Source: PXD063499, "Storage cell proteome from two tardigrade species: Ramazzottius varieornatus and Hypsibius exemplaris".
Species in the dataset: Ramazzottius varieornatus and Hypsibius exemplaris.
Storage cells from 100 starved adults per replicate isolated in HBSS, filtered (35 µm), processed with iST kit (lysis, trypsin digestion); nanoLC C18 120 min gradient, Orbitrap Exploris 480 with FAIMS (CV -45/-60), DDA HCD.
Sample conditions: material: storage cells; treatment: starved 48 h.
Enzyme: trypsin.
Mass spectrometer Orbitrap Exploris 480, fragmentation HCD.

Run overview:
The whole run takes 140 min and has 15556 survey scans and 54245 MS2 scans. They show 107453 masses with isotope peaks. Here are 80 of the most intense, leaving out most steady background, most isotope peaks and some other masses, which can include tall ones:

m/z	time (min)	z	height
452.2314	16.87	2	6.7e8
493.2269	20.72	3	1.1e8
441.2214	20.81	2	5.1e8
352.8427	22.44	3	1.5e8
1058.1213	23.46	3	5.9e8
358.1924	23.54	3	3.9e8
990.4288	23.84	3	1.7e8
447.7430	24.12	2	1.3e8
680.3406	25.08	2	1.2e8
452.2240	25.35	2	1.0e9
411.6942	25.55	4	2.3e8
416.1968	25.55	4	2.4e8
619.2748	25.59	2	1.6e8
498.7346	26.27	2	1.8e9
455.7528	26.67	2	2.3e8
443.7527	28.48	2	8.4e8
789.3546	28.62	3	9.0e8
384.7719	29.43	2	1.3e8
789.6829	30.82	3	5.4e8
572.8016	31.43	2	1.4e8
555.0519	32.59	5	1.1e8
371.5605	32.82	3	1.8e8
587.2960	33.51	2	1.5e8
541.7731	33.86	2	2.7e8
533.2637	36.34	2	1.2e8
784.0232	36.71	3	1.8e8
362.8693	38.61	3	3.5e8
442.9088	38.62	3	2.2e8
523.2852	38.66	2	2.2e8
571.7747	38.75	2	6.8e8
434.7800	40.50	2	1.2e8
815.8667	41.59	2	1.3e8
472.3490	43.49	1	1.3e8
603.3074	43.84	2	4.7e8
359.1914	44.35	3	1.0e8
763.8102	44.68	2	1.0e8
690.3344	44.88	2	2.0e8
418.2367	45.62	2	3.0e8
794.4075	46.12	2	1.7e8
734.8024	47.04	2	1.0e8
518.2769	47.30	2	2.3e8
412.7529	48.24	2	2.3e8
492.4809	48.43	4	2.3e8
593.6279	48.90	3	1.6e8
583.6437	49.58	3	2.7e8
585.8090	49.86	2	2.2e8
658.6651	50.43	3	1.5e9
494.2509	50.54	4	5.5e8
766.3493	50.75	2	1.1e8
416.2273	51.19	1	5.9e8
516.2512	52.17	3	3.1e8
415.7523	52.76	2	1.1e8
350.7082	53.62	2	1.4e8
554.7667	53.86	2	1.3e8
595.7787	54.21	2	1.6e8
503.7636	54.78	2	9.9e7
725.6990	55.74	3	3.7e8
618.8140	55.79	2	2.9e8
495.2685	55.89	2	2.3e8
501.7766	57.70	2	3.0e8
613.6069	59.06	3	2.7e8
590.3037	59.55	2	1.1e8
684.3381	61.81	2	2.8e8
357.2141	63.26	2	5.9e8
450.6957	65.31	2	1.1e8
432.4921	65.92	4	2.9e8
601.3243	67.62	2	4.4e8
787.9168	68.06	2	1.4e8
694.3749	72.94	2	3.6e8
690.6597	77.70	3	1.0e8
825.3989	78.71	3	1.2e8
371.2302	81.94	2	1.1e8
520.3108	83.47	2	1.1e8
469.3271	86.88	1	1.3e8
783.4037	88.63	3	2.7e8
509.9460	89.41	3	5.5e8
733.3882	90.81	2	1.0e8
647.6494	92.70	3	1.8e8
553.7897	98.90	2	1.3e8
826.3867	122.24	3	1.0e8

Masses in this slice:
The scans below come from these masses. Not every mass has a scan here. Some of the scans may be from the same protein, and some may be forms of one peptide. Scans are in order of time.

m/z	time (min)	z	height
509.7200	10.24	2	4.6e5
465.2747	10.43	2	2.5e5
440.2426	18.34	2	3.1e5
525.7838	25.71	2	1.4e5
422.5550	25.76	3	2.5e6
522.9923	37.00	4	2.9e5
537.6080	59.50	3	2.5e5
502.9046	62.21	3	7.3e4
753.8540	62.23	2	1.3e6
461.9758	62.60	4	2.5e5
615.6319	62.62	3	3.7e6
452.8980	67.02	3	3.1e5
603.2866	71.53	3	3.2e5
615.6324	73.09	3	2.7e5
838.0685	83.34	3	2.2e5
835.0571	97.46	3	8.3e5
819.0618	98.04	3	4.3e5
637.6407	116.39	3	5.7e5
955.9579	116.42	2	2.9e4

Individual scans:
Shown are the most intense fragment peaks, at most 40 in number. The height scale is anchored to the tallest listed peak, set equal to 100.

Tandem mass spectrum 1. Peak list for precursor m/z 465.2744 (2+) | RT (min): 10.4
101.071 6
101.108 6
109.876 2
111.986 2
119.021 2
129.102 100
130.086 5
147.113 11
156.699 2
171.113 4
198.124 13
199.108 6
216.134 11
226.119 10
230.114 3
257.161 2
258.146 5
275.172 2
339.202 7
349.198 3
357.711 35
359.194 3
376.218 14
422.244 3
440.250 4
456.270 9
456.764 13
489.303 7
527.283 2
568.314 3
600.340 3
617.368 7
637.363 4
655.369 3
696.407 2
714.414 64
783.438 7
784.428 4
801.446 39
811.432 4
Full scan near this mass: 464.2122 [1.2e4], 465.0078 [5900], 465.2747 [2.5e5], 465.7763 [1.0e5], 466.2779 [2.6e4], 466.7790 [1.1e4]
Best hit: KSPQITQK
ID confidence: 99%
Assigned peaks:
101.071 6 imm. Q
101.108 6 a1
109.876 2 unknown
111.986 2 unknown
119.021 2 unknown
129.102 100 y1-H2O
130.086 5 y1-NH3
147.113 11 y1
156.699 2 unknown
171.113 4 unknown
198.124 13 b2-H2O
199.108 6 b2-NH3
216.134 11 b2
226.119 10 int. PQ
230.114 3 int. TQ
257.161 2 y2-H2O
258.146 5 y2-NH3
275.172 2 y2
339.202 7 int. PQI
349.198 3 y6-NH3++
357.711 35 y6++
359.194 3 y3-NH3
376.218 14 y3
422.244 3 unknown
440.250 4 int. PQIT
456.270 9 precursor-H2O++
456.764 13 precursor-NH3++
489.303 7 y4
527.283 2 unknown
568.314 3 int. PQITQ
600.340 3 y5-NH3
617.368 7 y5
637.363 4 b6-H2O
655.369 3 unknown
696.407 2 y6-H2O
714.414 64 y6
783.438 7 b7
784.428 4 y7-NH3
801.446 39 y7
811.432 4 unknown

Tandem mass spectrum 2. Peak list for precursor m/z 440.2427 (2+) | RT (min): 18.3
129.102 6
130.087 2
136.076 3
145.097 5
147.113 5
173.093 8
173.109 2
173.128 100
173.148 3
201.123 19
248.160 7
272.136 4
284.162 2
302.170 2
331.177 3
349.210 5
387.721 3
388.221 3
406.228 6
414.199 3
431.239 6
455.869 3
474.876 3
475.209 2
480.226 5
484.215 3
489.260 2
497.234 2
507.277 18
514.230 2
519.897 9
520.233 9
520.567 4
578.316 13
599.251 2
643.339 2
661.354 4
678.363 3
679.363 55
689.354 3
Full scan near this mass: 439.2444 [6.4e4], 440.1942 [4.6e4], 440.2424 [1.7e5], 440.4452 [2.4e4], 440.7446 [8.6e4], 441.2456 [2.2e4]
Best hit: SLTATGTTK
ID confidence: 99%
Assigned peaks:
129.102 6 y1-H2O
130.087 2 y1-NH3
136.076 3 unknown
145.097 5 int. TA-CO
147.113 5 y1
173.093 8 int. TA
173.109 2 unknown
173.128 100 a2
173.148 3 unknown
201.123 19 b2
248.160 7 y2
272.136 4 unknown
284.162 2 b3-H2O
302.170 2 b3
331.177 3 y7-H2O++
349.210 5 y3
387.721 3 y8-H2O++
388.221 3 y4-H2O
406.228 6 y4
414.199 3 unknown
431.239 6 precursor-H2O++
455.869 3 unknown
474.876 3 unknown
475.209 2 unknown
480.226 5 unknown
484.215 3 unknown
489.260 2 y5-H2O
497.234 2 unknown
507.277 18 y5
514.230 2 unknown
519.897 9 unknown
520.233 9 unknown
520.567 4 unknown
578.316 13 y6
599.251 2 unknown
643.339 2 unknown
661.354 4 y7-H2O
678.363 3 unknown
679.363 55 y7
689.354 3 unknown

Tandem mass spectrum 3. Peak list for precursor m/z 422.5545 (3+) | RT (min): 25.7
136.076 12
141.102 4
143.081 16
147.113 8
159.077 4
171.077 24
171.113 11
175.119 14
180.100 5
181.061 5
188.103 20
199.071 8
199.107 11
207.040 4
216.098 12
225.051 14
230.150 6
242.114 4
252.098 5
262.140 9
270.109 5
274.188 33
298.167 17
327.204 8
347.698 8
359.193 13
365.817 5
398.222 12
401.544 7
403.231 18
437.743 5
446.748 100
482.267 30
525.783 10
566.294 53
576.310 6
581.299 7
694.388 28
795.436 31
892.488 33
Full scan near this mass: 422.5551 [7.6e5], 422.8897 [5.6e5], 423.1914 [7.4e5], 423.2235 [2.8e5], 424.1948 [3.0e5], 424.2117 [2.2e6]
Best hit: NTSAPTKYEVR
ID confidence: 99%
Assigned peaks:
136.076 12 imm. Y
141.102 4 unknown
143.081 16 unknown
147.113 8 unknown
159.077 4 int. SA
171.077 24 unknown
171.113 11 int. PT-CO
175.119 14 y1
180.100 5 unknown
181.061 5 unknown
188.103 20 a2
199.071 8 b2-NH3
199.107 11 int. PT
207.040 4 unknown
216.098 12 b2
225.051 14 unknown
230.150 6 int. TK
242.114 4 unknown
252.098 5 unknown
262.140 9 unknown
270.109 5 unknown
274.188 33 y2
298.167 17 unknown
327.204 8 int. PTK
347.698 8 y5++
359.193 13 unknown
365.817 5 unknown
398.222 12 y6++
401.544 7 unknown
403.231 18 y3
437.743 5 y7-H2O++
446.748 100 y7++
482.267 30 y8++
525.783 10 y9++
566.294 53 y4
576.310 6 y10++
581.299 7 unknown
694.388 28 y5
795.436 31 y6
892.488 33 y7

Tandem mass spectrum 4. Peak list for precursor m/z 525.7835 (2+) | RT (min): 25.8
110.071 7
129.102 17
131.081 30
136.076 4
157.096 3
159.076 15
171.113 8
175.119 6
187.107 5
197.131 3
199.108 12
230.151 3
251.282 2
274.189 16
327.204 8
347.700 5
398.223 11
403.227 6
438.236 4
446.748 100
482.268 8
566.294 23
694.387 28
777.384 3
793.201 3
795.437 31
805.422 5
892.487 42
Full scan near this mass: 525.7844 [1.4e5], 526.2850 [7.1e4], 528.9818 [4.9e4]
Compared with scan 3, this peptide measures about 215.09 Da lighter. Shared peaks include scan 3's y4, y5, y5++, y6, y6++, y7, y7++ and y8++.
Best hit: SAPTKYEVR
ID confidence: 99%
Assigned peaks:
110.071 7 unknown
129.102 17 unknown
131.081 30 a2
136.076 4 imm. Y
157.096 3 unknown
159.076 15 b2
171.113 8 int. PT-CO
175.119 6 y1
187.107 5 unknown
197.131 3 unknown
199.108 12 int. PT
230.151 3 int. TK
251.282 2 unknown
274.189 16 y2
327.204 8 int. PTK
347.700 5 y5++
398.223 11 y6++
403.227 6 y3
438.236 4 y7-NH3++
446.748 100 y7++
482.268 8 y8++
566.294 23 y4
694.387 28 y5
777.384 3 b7
793.201 3 unknown
795.437 31 y6
805.422 5 unknown
892.487 42 y7

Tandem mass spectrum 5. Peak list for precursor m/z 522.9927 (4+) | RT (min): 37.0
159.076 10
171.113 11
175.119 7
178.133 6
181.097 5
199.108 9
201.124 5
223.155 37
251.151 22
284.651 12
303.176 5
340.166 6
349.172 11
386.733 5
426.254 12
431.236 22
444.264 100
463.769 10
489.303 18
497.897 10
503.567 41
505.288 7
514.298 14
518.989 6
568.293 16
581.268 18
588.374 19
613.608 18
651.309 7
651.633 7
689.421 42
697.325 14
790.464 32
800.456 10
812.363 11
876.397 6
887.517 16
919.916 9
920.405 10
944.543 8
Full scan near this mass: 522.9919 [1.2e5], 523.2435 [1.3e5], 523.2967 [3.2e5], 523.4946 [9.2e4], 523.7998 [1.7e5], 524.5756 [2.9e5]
Best hit: HISQDYRDTFEEHQQR
ID confidence: 99%
Assigned peaks:
159.076 10 unknown
171.113 11 unknown
175.119 7 y1
178.133 6 unknown
181.097 5 unknown
199.108 9 unknown
201.124 5 int. IS
223.155 37 a2
251.151 22 b2
284.651 12 y4++
303.176 5 y2
340.166 6 y5-H2O++
349.172 11 y5++
386.733 5 unknown
426.254 12 unknown
431.236 22 y3
444.264 100 unknown
463.769 10 unknown
489.303 18 unknown
497.897 10 unknown
503.567 41 y11+++
505.288 7 unknown
514.298 14 unknown
518.989 6 unknown
568.293 16 y4
581.268 18 b5
588.374 19 unknown
613.608 18 y14+++
651.309 7 y15+++
651.633 7 unknown
689.421 42 unknown
697.325 14 unknown
790.464 32 unknown
800.456 10 unknown
812.363 11 y12++
876.397 6 y13++
887.517 16 unknown
919.916 9 y14++
920.405 10 unknown
944.543 8 unknown
Looks chimeric with: TGPTTVTQIK (2+, m/z 523.30): 159.076 b2, 489.303 y4, 588.374 y5, 689.421 y6, 790.464 y7, 887.517 y8, 944.543 y9

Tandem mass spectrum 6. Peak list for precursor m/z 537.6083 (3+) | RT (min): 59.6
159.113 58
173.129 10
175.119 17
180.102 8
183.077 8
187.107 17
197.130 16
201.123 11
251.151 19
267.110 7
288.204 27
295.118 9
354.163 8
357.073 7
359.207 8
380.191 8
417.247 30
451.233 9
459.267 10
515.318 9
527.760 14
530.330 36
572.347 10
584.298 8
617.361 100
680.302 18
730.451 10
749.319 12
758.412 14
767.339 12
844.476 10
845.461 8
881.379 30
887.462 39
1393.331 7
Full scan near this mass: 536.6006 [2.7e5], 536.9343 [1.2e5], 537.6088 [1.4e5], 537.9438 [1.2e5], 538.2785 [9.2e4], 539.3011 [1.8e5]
Best hit: LHEAGDGSNLSIELR
ID confidence: 99%
Assigned peaks:
159.113 58 unknown
173.129 10 int. LS-CO
175.119 17 y1
180.102 8 unknown
183.077 8 unknown
187.107 17 unknown
197.130 16 unknown
201.123 11 int. LS
251.151 19 b2
267.110 7 int. HE
288.204 27 y2
295.118 9 unknown
354.163 8 unknown
357.073 7 unknown
359.207 8 unknown
380.191 8 b3
417.247 30 y3
451.233 9 b4
459.267 10 unknown
515.318 9 unknown
527.760 14 unknown
530.330 36 y4
572.347 10 unknown
584.298 8 unknown
617.361 100 y5
680.302 18 b7
730.451 10 y6
749.319 12 b8-H2O
758.412 14 unknown
767.339 12 b8
844.476 10 unknown
845.461 8 unknown
881.379 30 b9
887.462 39 unknown
1393.331 7 unknown

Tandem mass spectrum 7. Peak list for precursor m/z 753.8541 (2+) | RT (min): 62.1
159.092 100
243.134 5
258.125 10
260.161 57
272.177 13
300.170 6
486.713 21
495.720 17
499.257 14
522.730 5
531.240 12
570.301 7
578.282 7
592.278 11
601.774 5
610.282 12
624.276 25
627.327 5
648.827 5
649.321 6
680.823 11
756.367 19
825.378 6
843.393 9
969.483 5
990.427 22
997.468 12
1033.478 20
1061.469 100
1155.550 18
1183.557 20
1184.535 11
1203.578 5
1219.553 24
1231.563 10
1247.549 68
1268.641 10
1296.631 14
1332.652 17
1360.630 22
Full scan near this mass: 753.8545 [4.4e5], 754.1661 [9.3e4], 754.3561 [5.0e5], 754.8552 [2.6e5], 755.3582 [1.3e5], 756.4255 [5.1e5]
Best hit: LRNDAGESM(ox)AWIQ
ID confidence: 99%
Assigned peaks:
159.092 100 imm. W
243.134 5 y2-NH3
258.125 10 int. AW
260.161 57 y2
272.177 13 int. WI-CO
300.170 6 int. WI
486.713 21 b9-H2O++
495.720 17 b9++
499.257 14 b4
522.730 5 b10-NH3++
531.240 12 b10++
570.301 7 b5
578.282 7 unknown
592.278 11 unknown
601.774 5 unknown
610.282 12 unknown
624.276 25 b11++
627.327 5 b6
648.827 5 unknown
649.321 6 unknown
680.823 11 b12++
756.367 19 b7
825.378 6 b8-H2O
843.393 9 b8
969.483 5 unknown
990.427 22 b9
997.468 12 b10-CH4SO
1033.478 20 a10
1061.469 100 b10
1155.550 18 unknown
1183.557 20 b11-CH4SO
1184.535 11 unknown
1203.578 5 unknown
1219.553 24 a11
1231.563 10 unknown
1247.549 68 b11
1268.641 10 unknown
1296.631 14 b12-CH4SO
1332.652 17 unknown
1360.630 22 b12

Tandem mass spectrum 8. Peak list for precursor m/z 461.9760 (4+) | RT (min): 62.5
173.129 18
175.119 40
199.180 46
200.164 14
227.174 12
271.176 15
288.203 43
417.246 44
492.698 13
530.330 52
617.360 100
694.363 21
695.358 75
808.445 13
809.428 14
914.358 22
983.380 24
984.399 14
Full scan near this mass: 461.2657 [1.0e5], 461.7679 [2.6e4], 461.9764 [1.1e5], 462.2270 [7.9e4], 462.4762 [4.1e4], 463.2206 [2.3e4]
Against scan 6, the neutral mass is about 234.07 Da heavier. The peaks in common include that scan's y1, y2, y3, y4 and y5.
Best hit: M(ox)SLHEAGDGSNLSIELR
ID confidence: 90%
Assigned peaks:
173.129 18 unknown
175.119 40 y1
199.180 46 unknown
200.164 14 unknown
227.174 12 unknown
271.176 15 y2-NH3
288.203 43 y2
417.246 44 y3
492.698 13 unknown
530.330 52 y4
617.360 100 y5
694.363 21 unknown
695.358 75 unknown
808.445 13 unknown
809.428 14 unknown
914.358 22 unknown
983.380 24 b10-H2O
984.399 14 unknown

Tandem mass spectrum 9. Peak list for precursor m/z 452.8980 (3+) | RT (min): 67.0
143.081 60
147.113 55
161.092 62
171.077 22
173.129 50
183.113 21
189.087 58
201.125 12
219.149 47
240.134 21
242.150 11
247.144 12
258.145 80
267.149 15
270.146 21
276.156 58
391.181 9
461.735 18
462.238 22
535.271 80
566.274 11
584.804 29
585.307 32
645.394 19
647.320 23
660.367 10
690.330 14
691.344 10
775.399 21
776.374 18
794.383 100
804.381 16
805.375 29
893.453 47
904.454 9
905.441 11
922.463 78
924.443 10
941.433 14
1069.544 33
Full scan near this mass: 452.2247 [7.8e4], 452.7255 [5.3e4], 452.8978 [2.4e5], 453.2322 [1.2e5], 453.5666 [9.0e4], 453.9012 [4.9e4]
Best hit: STVFFDRLDEK
ID confidence: 99%
Assigned peaks:
143.081 60 unknown
147.113 55 y1
161.092 62 a2
171.077 22 b2-H2O
173.129 50 int. TV-CO
183.113 21 int. TV-H2O
189.087 58 b2
201.125 12 int. TV
219.149 47 int. VF-CO
240.134 21 unknown
242.150 11 unknown
247.144 12 int. VF
258.145 80 y2-H2O
267.149 15 unknown
270.146 21 b3-H2O
276.156 58 y2
391.181 9 y3
461.735 18 y7++
462.238 22 unknown
535.271 80 y8++
566.274 11 int. FFDR
584.804 29 y9++
585.307 32 y9++ isotope
645.394 19 unknown
647.320 23 unknown
660.367 10 y5
690.330 14 unknown
691.344 10 unknown
775.399 21 y6
776.374 18 unknown
794.383 100 unknown
804.381 16 unknown
805.375 29 unknown
893.453 47 unknown
904.454 9 y7-H2O
905.441 11 y7-NH3
922.463 78 y7
924.443 10 unknown
941.433 14 unknown
1069.544 33 y8

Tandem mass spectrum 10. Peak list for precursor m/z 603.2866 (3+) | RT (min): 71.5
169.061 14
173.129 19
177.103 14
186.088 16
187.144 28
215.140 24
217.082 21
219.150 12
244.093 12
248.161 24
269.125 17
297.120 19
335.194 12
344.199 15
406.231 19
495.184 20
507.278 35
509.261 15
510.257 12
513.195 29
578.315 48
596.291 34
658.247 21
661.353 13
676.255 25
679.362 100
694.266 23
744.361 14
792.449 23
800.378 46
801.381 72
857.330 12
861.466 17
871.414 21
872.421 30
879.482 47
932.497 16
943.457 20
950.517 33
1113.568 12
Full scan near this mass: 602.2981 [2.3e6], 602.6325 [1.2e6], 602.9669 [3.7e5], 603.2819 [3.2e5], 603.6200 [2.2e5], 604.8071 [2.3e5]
Best hit: EGGADTYYASLTATGTTK selected as M+1
ID confidence: 99%
Assigned peaks:
169.061 14 b2-H2O
173.129 19 unknown
177.103 14 unknown
186.088 16 int. GGA
187.144 28 int. LT-CO
215.140 24 int. LT
217.082 21 int. DT
219.150 12 unknown
244.093 12 b3
248.161 24 y2
269.125 17 unknown
297.120 19 b4-H2O
335.194 12 unknown
344.199 15 unknown
406.231 19 y4
495.184 20 unknown
507.278 35 y5
509.261 15 unknown
510.257 12 unknown
513.195 29 b6-H2O
578.315 48 y6
596.291 34 unknown
658.247 21 unknown
661.353 13 y7-H2O
676.255 25 b7-H2O
679.362 100 y7
694.266 23 b7
744.361 14 unknown
792.449 23 y8
800.378 46 unknown
801.381 72 unknown
857.330 12 b8
861.466 17 y9-H2O
871.414 21 unknown
872.421 30 unknown
879.482 47 y9
932.497 16 y10-H2O
943.457 20 unknown
950.517 33 y10
1113.568 12 y11

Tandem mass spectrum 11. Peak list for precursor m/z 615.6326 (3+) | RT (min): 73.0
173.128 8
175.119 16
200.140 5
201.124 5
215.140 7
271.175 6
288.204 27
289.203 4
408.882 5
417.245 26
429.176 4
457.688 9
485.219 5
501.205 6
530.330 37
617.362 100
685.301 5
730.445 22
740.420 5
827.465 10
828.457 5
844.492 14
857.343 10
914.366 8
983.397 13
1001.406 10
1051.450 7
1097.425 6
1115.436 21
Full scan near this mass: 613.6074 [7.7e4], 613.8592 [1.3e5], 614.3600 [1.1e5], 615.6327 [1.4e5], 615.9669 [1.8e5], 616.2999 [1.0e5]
Same neutral mass as scan 8, at another charge, but 11 min later. The peaks in common include scan 8's y1, y2, y3, y4 and y5.
Best hit: M(ox)SLHEAGDGSNLSIELR
ID confidence: 99%
Assigned peaks:
173.128 8 int. SL-CO
175.119 16 y1
200.140 5 unknown
201.124 5 int. SL
215.140 7 unknown
271.175 6 y2-NH3
288.204 27 y2
289.203 4 unknown
408.882 5 unknown
417.245 26 y3
429.176 4 b8++
457.688 9 b9++
485.219 5 b4
501.205 6 b10++
530.330 37 y4
617.362 100 y5
685.301 5 b6
730.445 22 y6
740.420 5 unknown
827.465 10 y7-NH3
828.457 5 unknown
844.492 14 y7
857.343 10 b8
914.366 8 b9
983.397 13 b10-H2O
1001.406 10 b10
1051.450 7 b11-CH4SO
1097.425 6 b11-H2O
1115.436 21 b11

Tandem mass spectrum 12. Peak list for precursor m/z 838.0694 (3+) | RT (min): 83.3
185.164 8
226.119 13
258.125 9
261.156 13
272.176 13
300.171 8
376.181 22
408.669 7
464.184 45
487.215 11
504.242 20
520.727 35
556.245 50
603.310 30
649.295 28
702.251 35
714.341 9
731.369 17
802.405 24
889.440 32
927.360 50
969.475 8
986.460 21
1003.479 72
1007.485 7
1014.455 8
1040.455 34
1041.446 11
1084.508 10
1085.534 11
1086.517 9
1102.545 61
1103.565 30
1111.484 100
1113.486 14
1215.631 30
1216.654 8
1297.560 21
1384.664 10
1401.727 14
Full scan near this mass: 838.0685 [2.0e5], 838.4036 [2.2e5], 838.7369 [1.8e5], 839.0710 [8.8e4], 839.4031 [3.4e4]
Best hit: C(cam)TSHSEPQIAWLVNSAQVQDGGK
ID confidence: 99%
Assigned peaks:
185.164 8 unknown
226.119 13 int. PQ
258.125 9 int. AW
261.156 13 y3
272.176 13 int. WL-CO
300.171 8 int. WL
376.181 22 y4
408.669 7 unknown
464.184 45 b8++
487.215 11 y5-NH3
504.242 20 y5
520.727 35 b9++
556.245 50 b10++
603.310 30 y6
649.295 28 unknown
702.251 35 b6
714.341 9 y7-NH3
731.369 17 y7
802.405 24 y8
889.440 32 y9
927.360 50 b8
969.475 8 unknown
986.460 21 y10-NH3
1003.479 72 y10
1007.485 7 unknown
1014.455 8 unknown
1040.455 34 b9
1041.446 11 unknown
1084.508 10 unknown
1085.534 11 unknown
1086.517 9 unknown
1102.545 61 y11
1103.565 30 unknown
1111.484 100 b10
1113.486 14 unknown
1215.631 30 y12
1216.654 8 unknown
1297.560 21 b11
1384.664 10 unknown
1401.727 14 unknown

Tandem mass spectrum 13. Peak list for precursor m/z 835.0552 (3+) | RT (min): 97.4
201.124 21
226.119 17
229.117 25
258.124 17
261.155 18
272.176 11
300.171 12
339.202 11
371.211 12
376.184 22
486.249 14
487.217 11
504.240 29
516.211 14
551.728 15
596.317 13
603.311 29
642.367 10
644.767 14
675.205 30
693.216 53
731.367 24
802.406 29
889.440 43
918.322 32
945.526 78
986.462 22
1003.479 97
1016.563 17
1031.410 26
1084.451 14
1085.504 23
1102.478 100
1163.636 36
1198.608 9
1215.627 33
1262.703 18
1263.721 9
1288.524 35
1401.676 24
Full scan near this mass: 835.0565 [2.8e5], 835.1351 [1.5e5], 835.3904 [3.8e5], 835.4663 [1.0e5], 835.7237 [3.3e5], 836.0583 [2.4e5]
Against scan 12, this peptide measures about 9.04 Da lighter. Recurring here: scan 12's y4, y5, y6, y7, y8, y9, y10 and y12. Shifted by that mass, divided by the ion's charge: scan 12's b6 to 693.216, b8 to 918.322, b9 to 1031.410, b9++ to 516.211, b10++ to 551.728.
Best hit: C(triox)TSHSEPQIAWLVNSAQVQDGGK
ID confidence: 80%
Assigned peaks:
201.124 21 unknown
226.119 17 int. PQ
229.117 25 unknown
258.124 17 int. AW
261.155 18 y3
272.176 11 int. WL-CO
300.171 12 int. WL
339.202 11 int. PQI
371.211 12 int. IAW
376.184 22 y4
486.249 14 unknown
487.217 11 y5-NH3
504.240 29 y5
516.211 14 b9++
551.728 15 b10++
596.317 13 int. PQIAW
603.311 29 y6
642.367 10 unknown
644.767 14 b11++
675.205 30 b6-H2O
693.216 53 b6
731.367 24 y7
802.406 29 y8
889.440 43 y9
918.322 32 b8
945.526 78 unknown
986.462 22 y10-NH3
1003.479 97 y10
1016.563 17 unknown
1031.410 26 b9
1084.451 14 b10-H2O
1085.504 23 unknown
1102.478 100 unknown
1163.636 36 unknown
1198.608 9 y12-NH3
1215.627 33 y12
1262.703 18 unknown
1263.721 9 unknown
1288.524 35 b11
1401.676 24 unknown

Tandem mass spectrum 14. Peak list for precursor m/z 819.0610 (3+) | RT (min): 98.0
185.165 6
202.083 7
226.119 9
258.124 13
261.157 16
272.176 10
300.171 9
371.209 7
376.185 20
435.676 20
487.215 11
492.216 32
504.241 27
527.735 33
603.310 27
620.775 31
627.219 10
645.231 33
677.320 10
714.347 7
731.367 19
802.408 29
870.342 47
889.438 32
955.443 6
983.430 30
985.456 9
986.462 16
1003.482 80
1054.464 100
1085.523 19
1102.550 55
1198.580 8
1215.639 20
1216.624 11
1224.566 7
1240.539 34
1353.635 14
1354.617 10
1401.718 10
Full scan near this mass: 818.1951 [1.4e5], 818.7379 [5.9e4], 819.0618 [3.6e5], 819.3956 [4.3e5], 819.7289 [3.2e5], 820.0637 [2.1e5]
Relative to scan 12, this peptide measures about 57.03 Da lighter. Recurring here: scan 12's y5, y6, y7, y8, y9, y10, y11 and y12. Moved by the same mass, divided by the ion's charge: that scan's b6 to 645.231, b8 to 870.342, b8++ to 435.676, b9 to 983.430, b9++ to 492.216.
Best hit: CTSHSEPQIAWLVNSAQVQDGGK
ID confidence: 99%
Assigned peaks:
185.165 6 unknown
202.083 7 int. NS
226.119 9 int. PQ
258.124 13 int. AW
261.157 16 y3
272.176 10 int. WL-CO
300.171 9 int. WL
371.209 7 int. IAW
376.185 20 y4
435.676 20 b8++
487.215 11 y5-NH3
492.216 32 b9++
504.241 27 y5
527.735 33 b10++
603.310 27 y6
620.775 31 b11++
627.219 10 b6-H2O
645.231 33 b6
677.320 10 b12++
714.347 7 y7-NH3
731.367 19 y7
802.408 29 y8
870.342 47 b8
889.438 32 y9
955.443 6 unknown
983.430 30 b9
985.456 9 unknown
986.462 16 y10-NH3
1003.482 80 y10
1054.464 100 b10
1085.523 19 y11-NH3
1102.550 55 y11
1198.580 8 unknown
1215.639 20 y12
1216.624 11 unknown
1224.566 7 unknown
1240.539 34 b11
1353.635 14 b12
1354.617 10 unknown
1401.718 10 y13

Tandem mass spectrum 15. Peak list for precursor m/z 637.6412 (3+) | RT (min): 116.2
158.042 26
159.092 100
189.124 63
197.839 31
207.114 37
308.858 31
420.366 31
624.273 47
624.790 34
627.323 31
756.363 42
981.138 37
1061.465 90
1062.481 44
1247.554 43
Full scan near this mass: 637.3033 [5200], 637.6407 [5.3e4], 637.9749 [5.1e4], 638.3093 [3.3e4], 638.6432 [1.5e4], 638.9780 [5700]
Relative to scan 7, this peptide measures about 404.21 Da heavier. Recurring here: scan 7's b6, b7, b10, b11 and b11++.
Best hit: LRNDAGESM(ox)AWIQSFLG
ID confidence: 90%
Assigned peaks:
158.042 26 unknown
159.092 100 imm. W
189.124 63 y2
197.839 31 unknown
207.114 37 unknown
308.858 31 unknown
420.366 31 unknown
624.273 47 b11++
624.790 34 unknown
627.323 31 b6
756.363 42 b7
981.138 37 unknown
1061.465 90 b10
1062.481 44 unknown
1247.554 43 b11

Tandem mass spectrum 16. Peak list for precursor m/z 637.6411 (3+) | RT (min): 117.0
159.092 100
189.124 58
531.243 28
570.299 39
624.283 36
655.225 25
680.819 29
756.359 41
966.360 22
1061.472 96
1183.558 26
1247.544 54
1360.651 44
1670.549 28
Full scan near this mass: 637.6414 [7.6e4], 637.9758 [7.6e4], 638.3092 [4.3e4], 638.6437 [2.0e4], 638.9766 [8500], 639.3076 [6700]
Same precursor as scan 15. The peaks in common include scan 15's b7, b10, b11, b11++ and y2.
Best hit: LRNDAGESM(ox)AWIQSFLG
ID confidence: 90%
Assigned peaks:
159.092 100 imm. W
189.124 58 y2
531.243 28 b10++
570.299 39 b5
624.283 36 b11++
655.225 25 unknown
680.819 29 b12++
756.359 41 b7
966.360 22 unknown
1061.472 96 b10
1183.558 26 b11-CH4SO
1247.544 54 b11
1360.651 44 b12
1670.549 28 unknown

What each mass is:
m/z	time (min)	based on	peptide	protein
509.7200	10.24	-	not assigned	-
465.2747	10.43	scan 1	KSPQITQK	Immunoglobulin I-set domain-containing protein (A0A1D1W412)
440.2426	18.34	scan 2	SLTATGTTK	Immunoglobulin I-set domain-containing protein (A0A1D1W412)
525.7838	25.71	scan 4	SAPTKYEVR	Immunoglobulin I-set domain-containing protein (A0A1D1W412)
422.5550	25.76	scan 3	NTSAPTKYEVR	Immunoglobulin I-set domain-containing protein (A0A1D1W412)
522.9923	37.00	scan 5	HISQDYRDTFEEHQQR	Peptidase M13 C-terminal domain-containing protein (A0A1D1V5R9)
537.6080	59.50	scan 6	LHEAGDGSNLSIELR	Immunoglobulin I-set domain-containing protein (A0A1D1W412)
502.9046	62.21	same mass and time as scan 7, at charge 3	LRNDAGESM(ox)AWIQ	Immunoglobulin I-set domain-containing protein (A0A1D1W412)
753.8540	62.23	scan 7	LRNDAGESM(ox)AWIQ	Immunoglobulin I-set domain-containing protein (A0A1D1W412)
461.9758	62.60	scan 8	M(ox)SLHEAGDGSNLSIELR	Immunoglobulin I-set domain-containing protein (A0A1D1W412)
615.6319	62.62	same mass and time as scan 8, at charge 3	M(ox)SLHEAGDGSNLSIELR	Immunoglobulin I-set domain-containing protein (A0A1D1W412)
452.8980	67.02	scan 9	STVFFDRLDEK	Peptidase M13 C-terminal domain-containing protein (A0A1D1V5R9)
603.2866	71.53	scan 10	EGGADTYYASLTATGTTK selected as M+1	Immunoglobulin I-set domain-containing protein (A0A1D1W412)
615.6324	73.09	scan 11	M(ox)SLHEAGDGSNLSIELR	Immunoglobulin I-set domain-containing protein (A0A1D1W412)
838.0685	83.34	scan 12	C(cam)TSHSEPQIAWLVNSAQVQDGGK	Immunoglobulin I-set domain-containing protein (A0A1D1W412)
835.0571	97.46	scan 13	C(triox)TSHSEPQIAWLVNSAQVQDGGK (uncertain)	Immunoglobulin I-set domain-containing protein (A0A1D1W412), if the peptide is right
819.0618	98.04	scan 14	CTSHSEPQIAWLVNSAQVQDGGK	Immunoglobulin I-set domain-containing protein (A0A1D1W412)
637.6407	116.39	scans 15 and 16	LRNDAGESM(ox)AWIQSFLG	Immunoglobulin I-set domain-containing protein (A0A1D1W412)
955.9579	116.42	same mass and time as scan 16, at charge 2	LRNDAGESM(ox)AWIQSFLG	Immunoglobulin I-set domain-containing protein (A0A1D1W412)

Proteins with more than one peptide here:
- Scans 1, 2, 3, 4, 6, 7, 8, 10, 11, 12, 14, 15 and 16: 10 peptides of Immunoglobulin I-set domain-containing protein (RvY_17945, A0A1D1W412). These scans cover residues 6-53 and 61-106 of its 106 residues. Scan 13 may belong here too.
- Scans 5 and 9: 2 peptides of Peptidase M13 C-terminal domain-containing protein (RvY_07001-1, A0A1D1V5R9). These scans cover residues 373-383 and 413-428 of its 786 residues.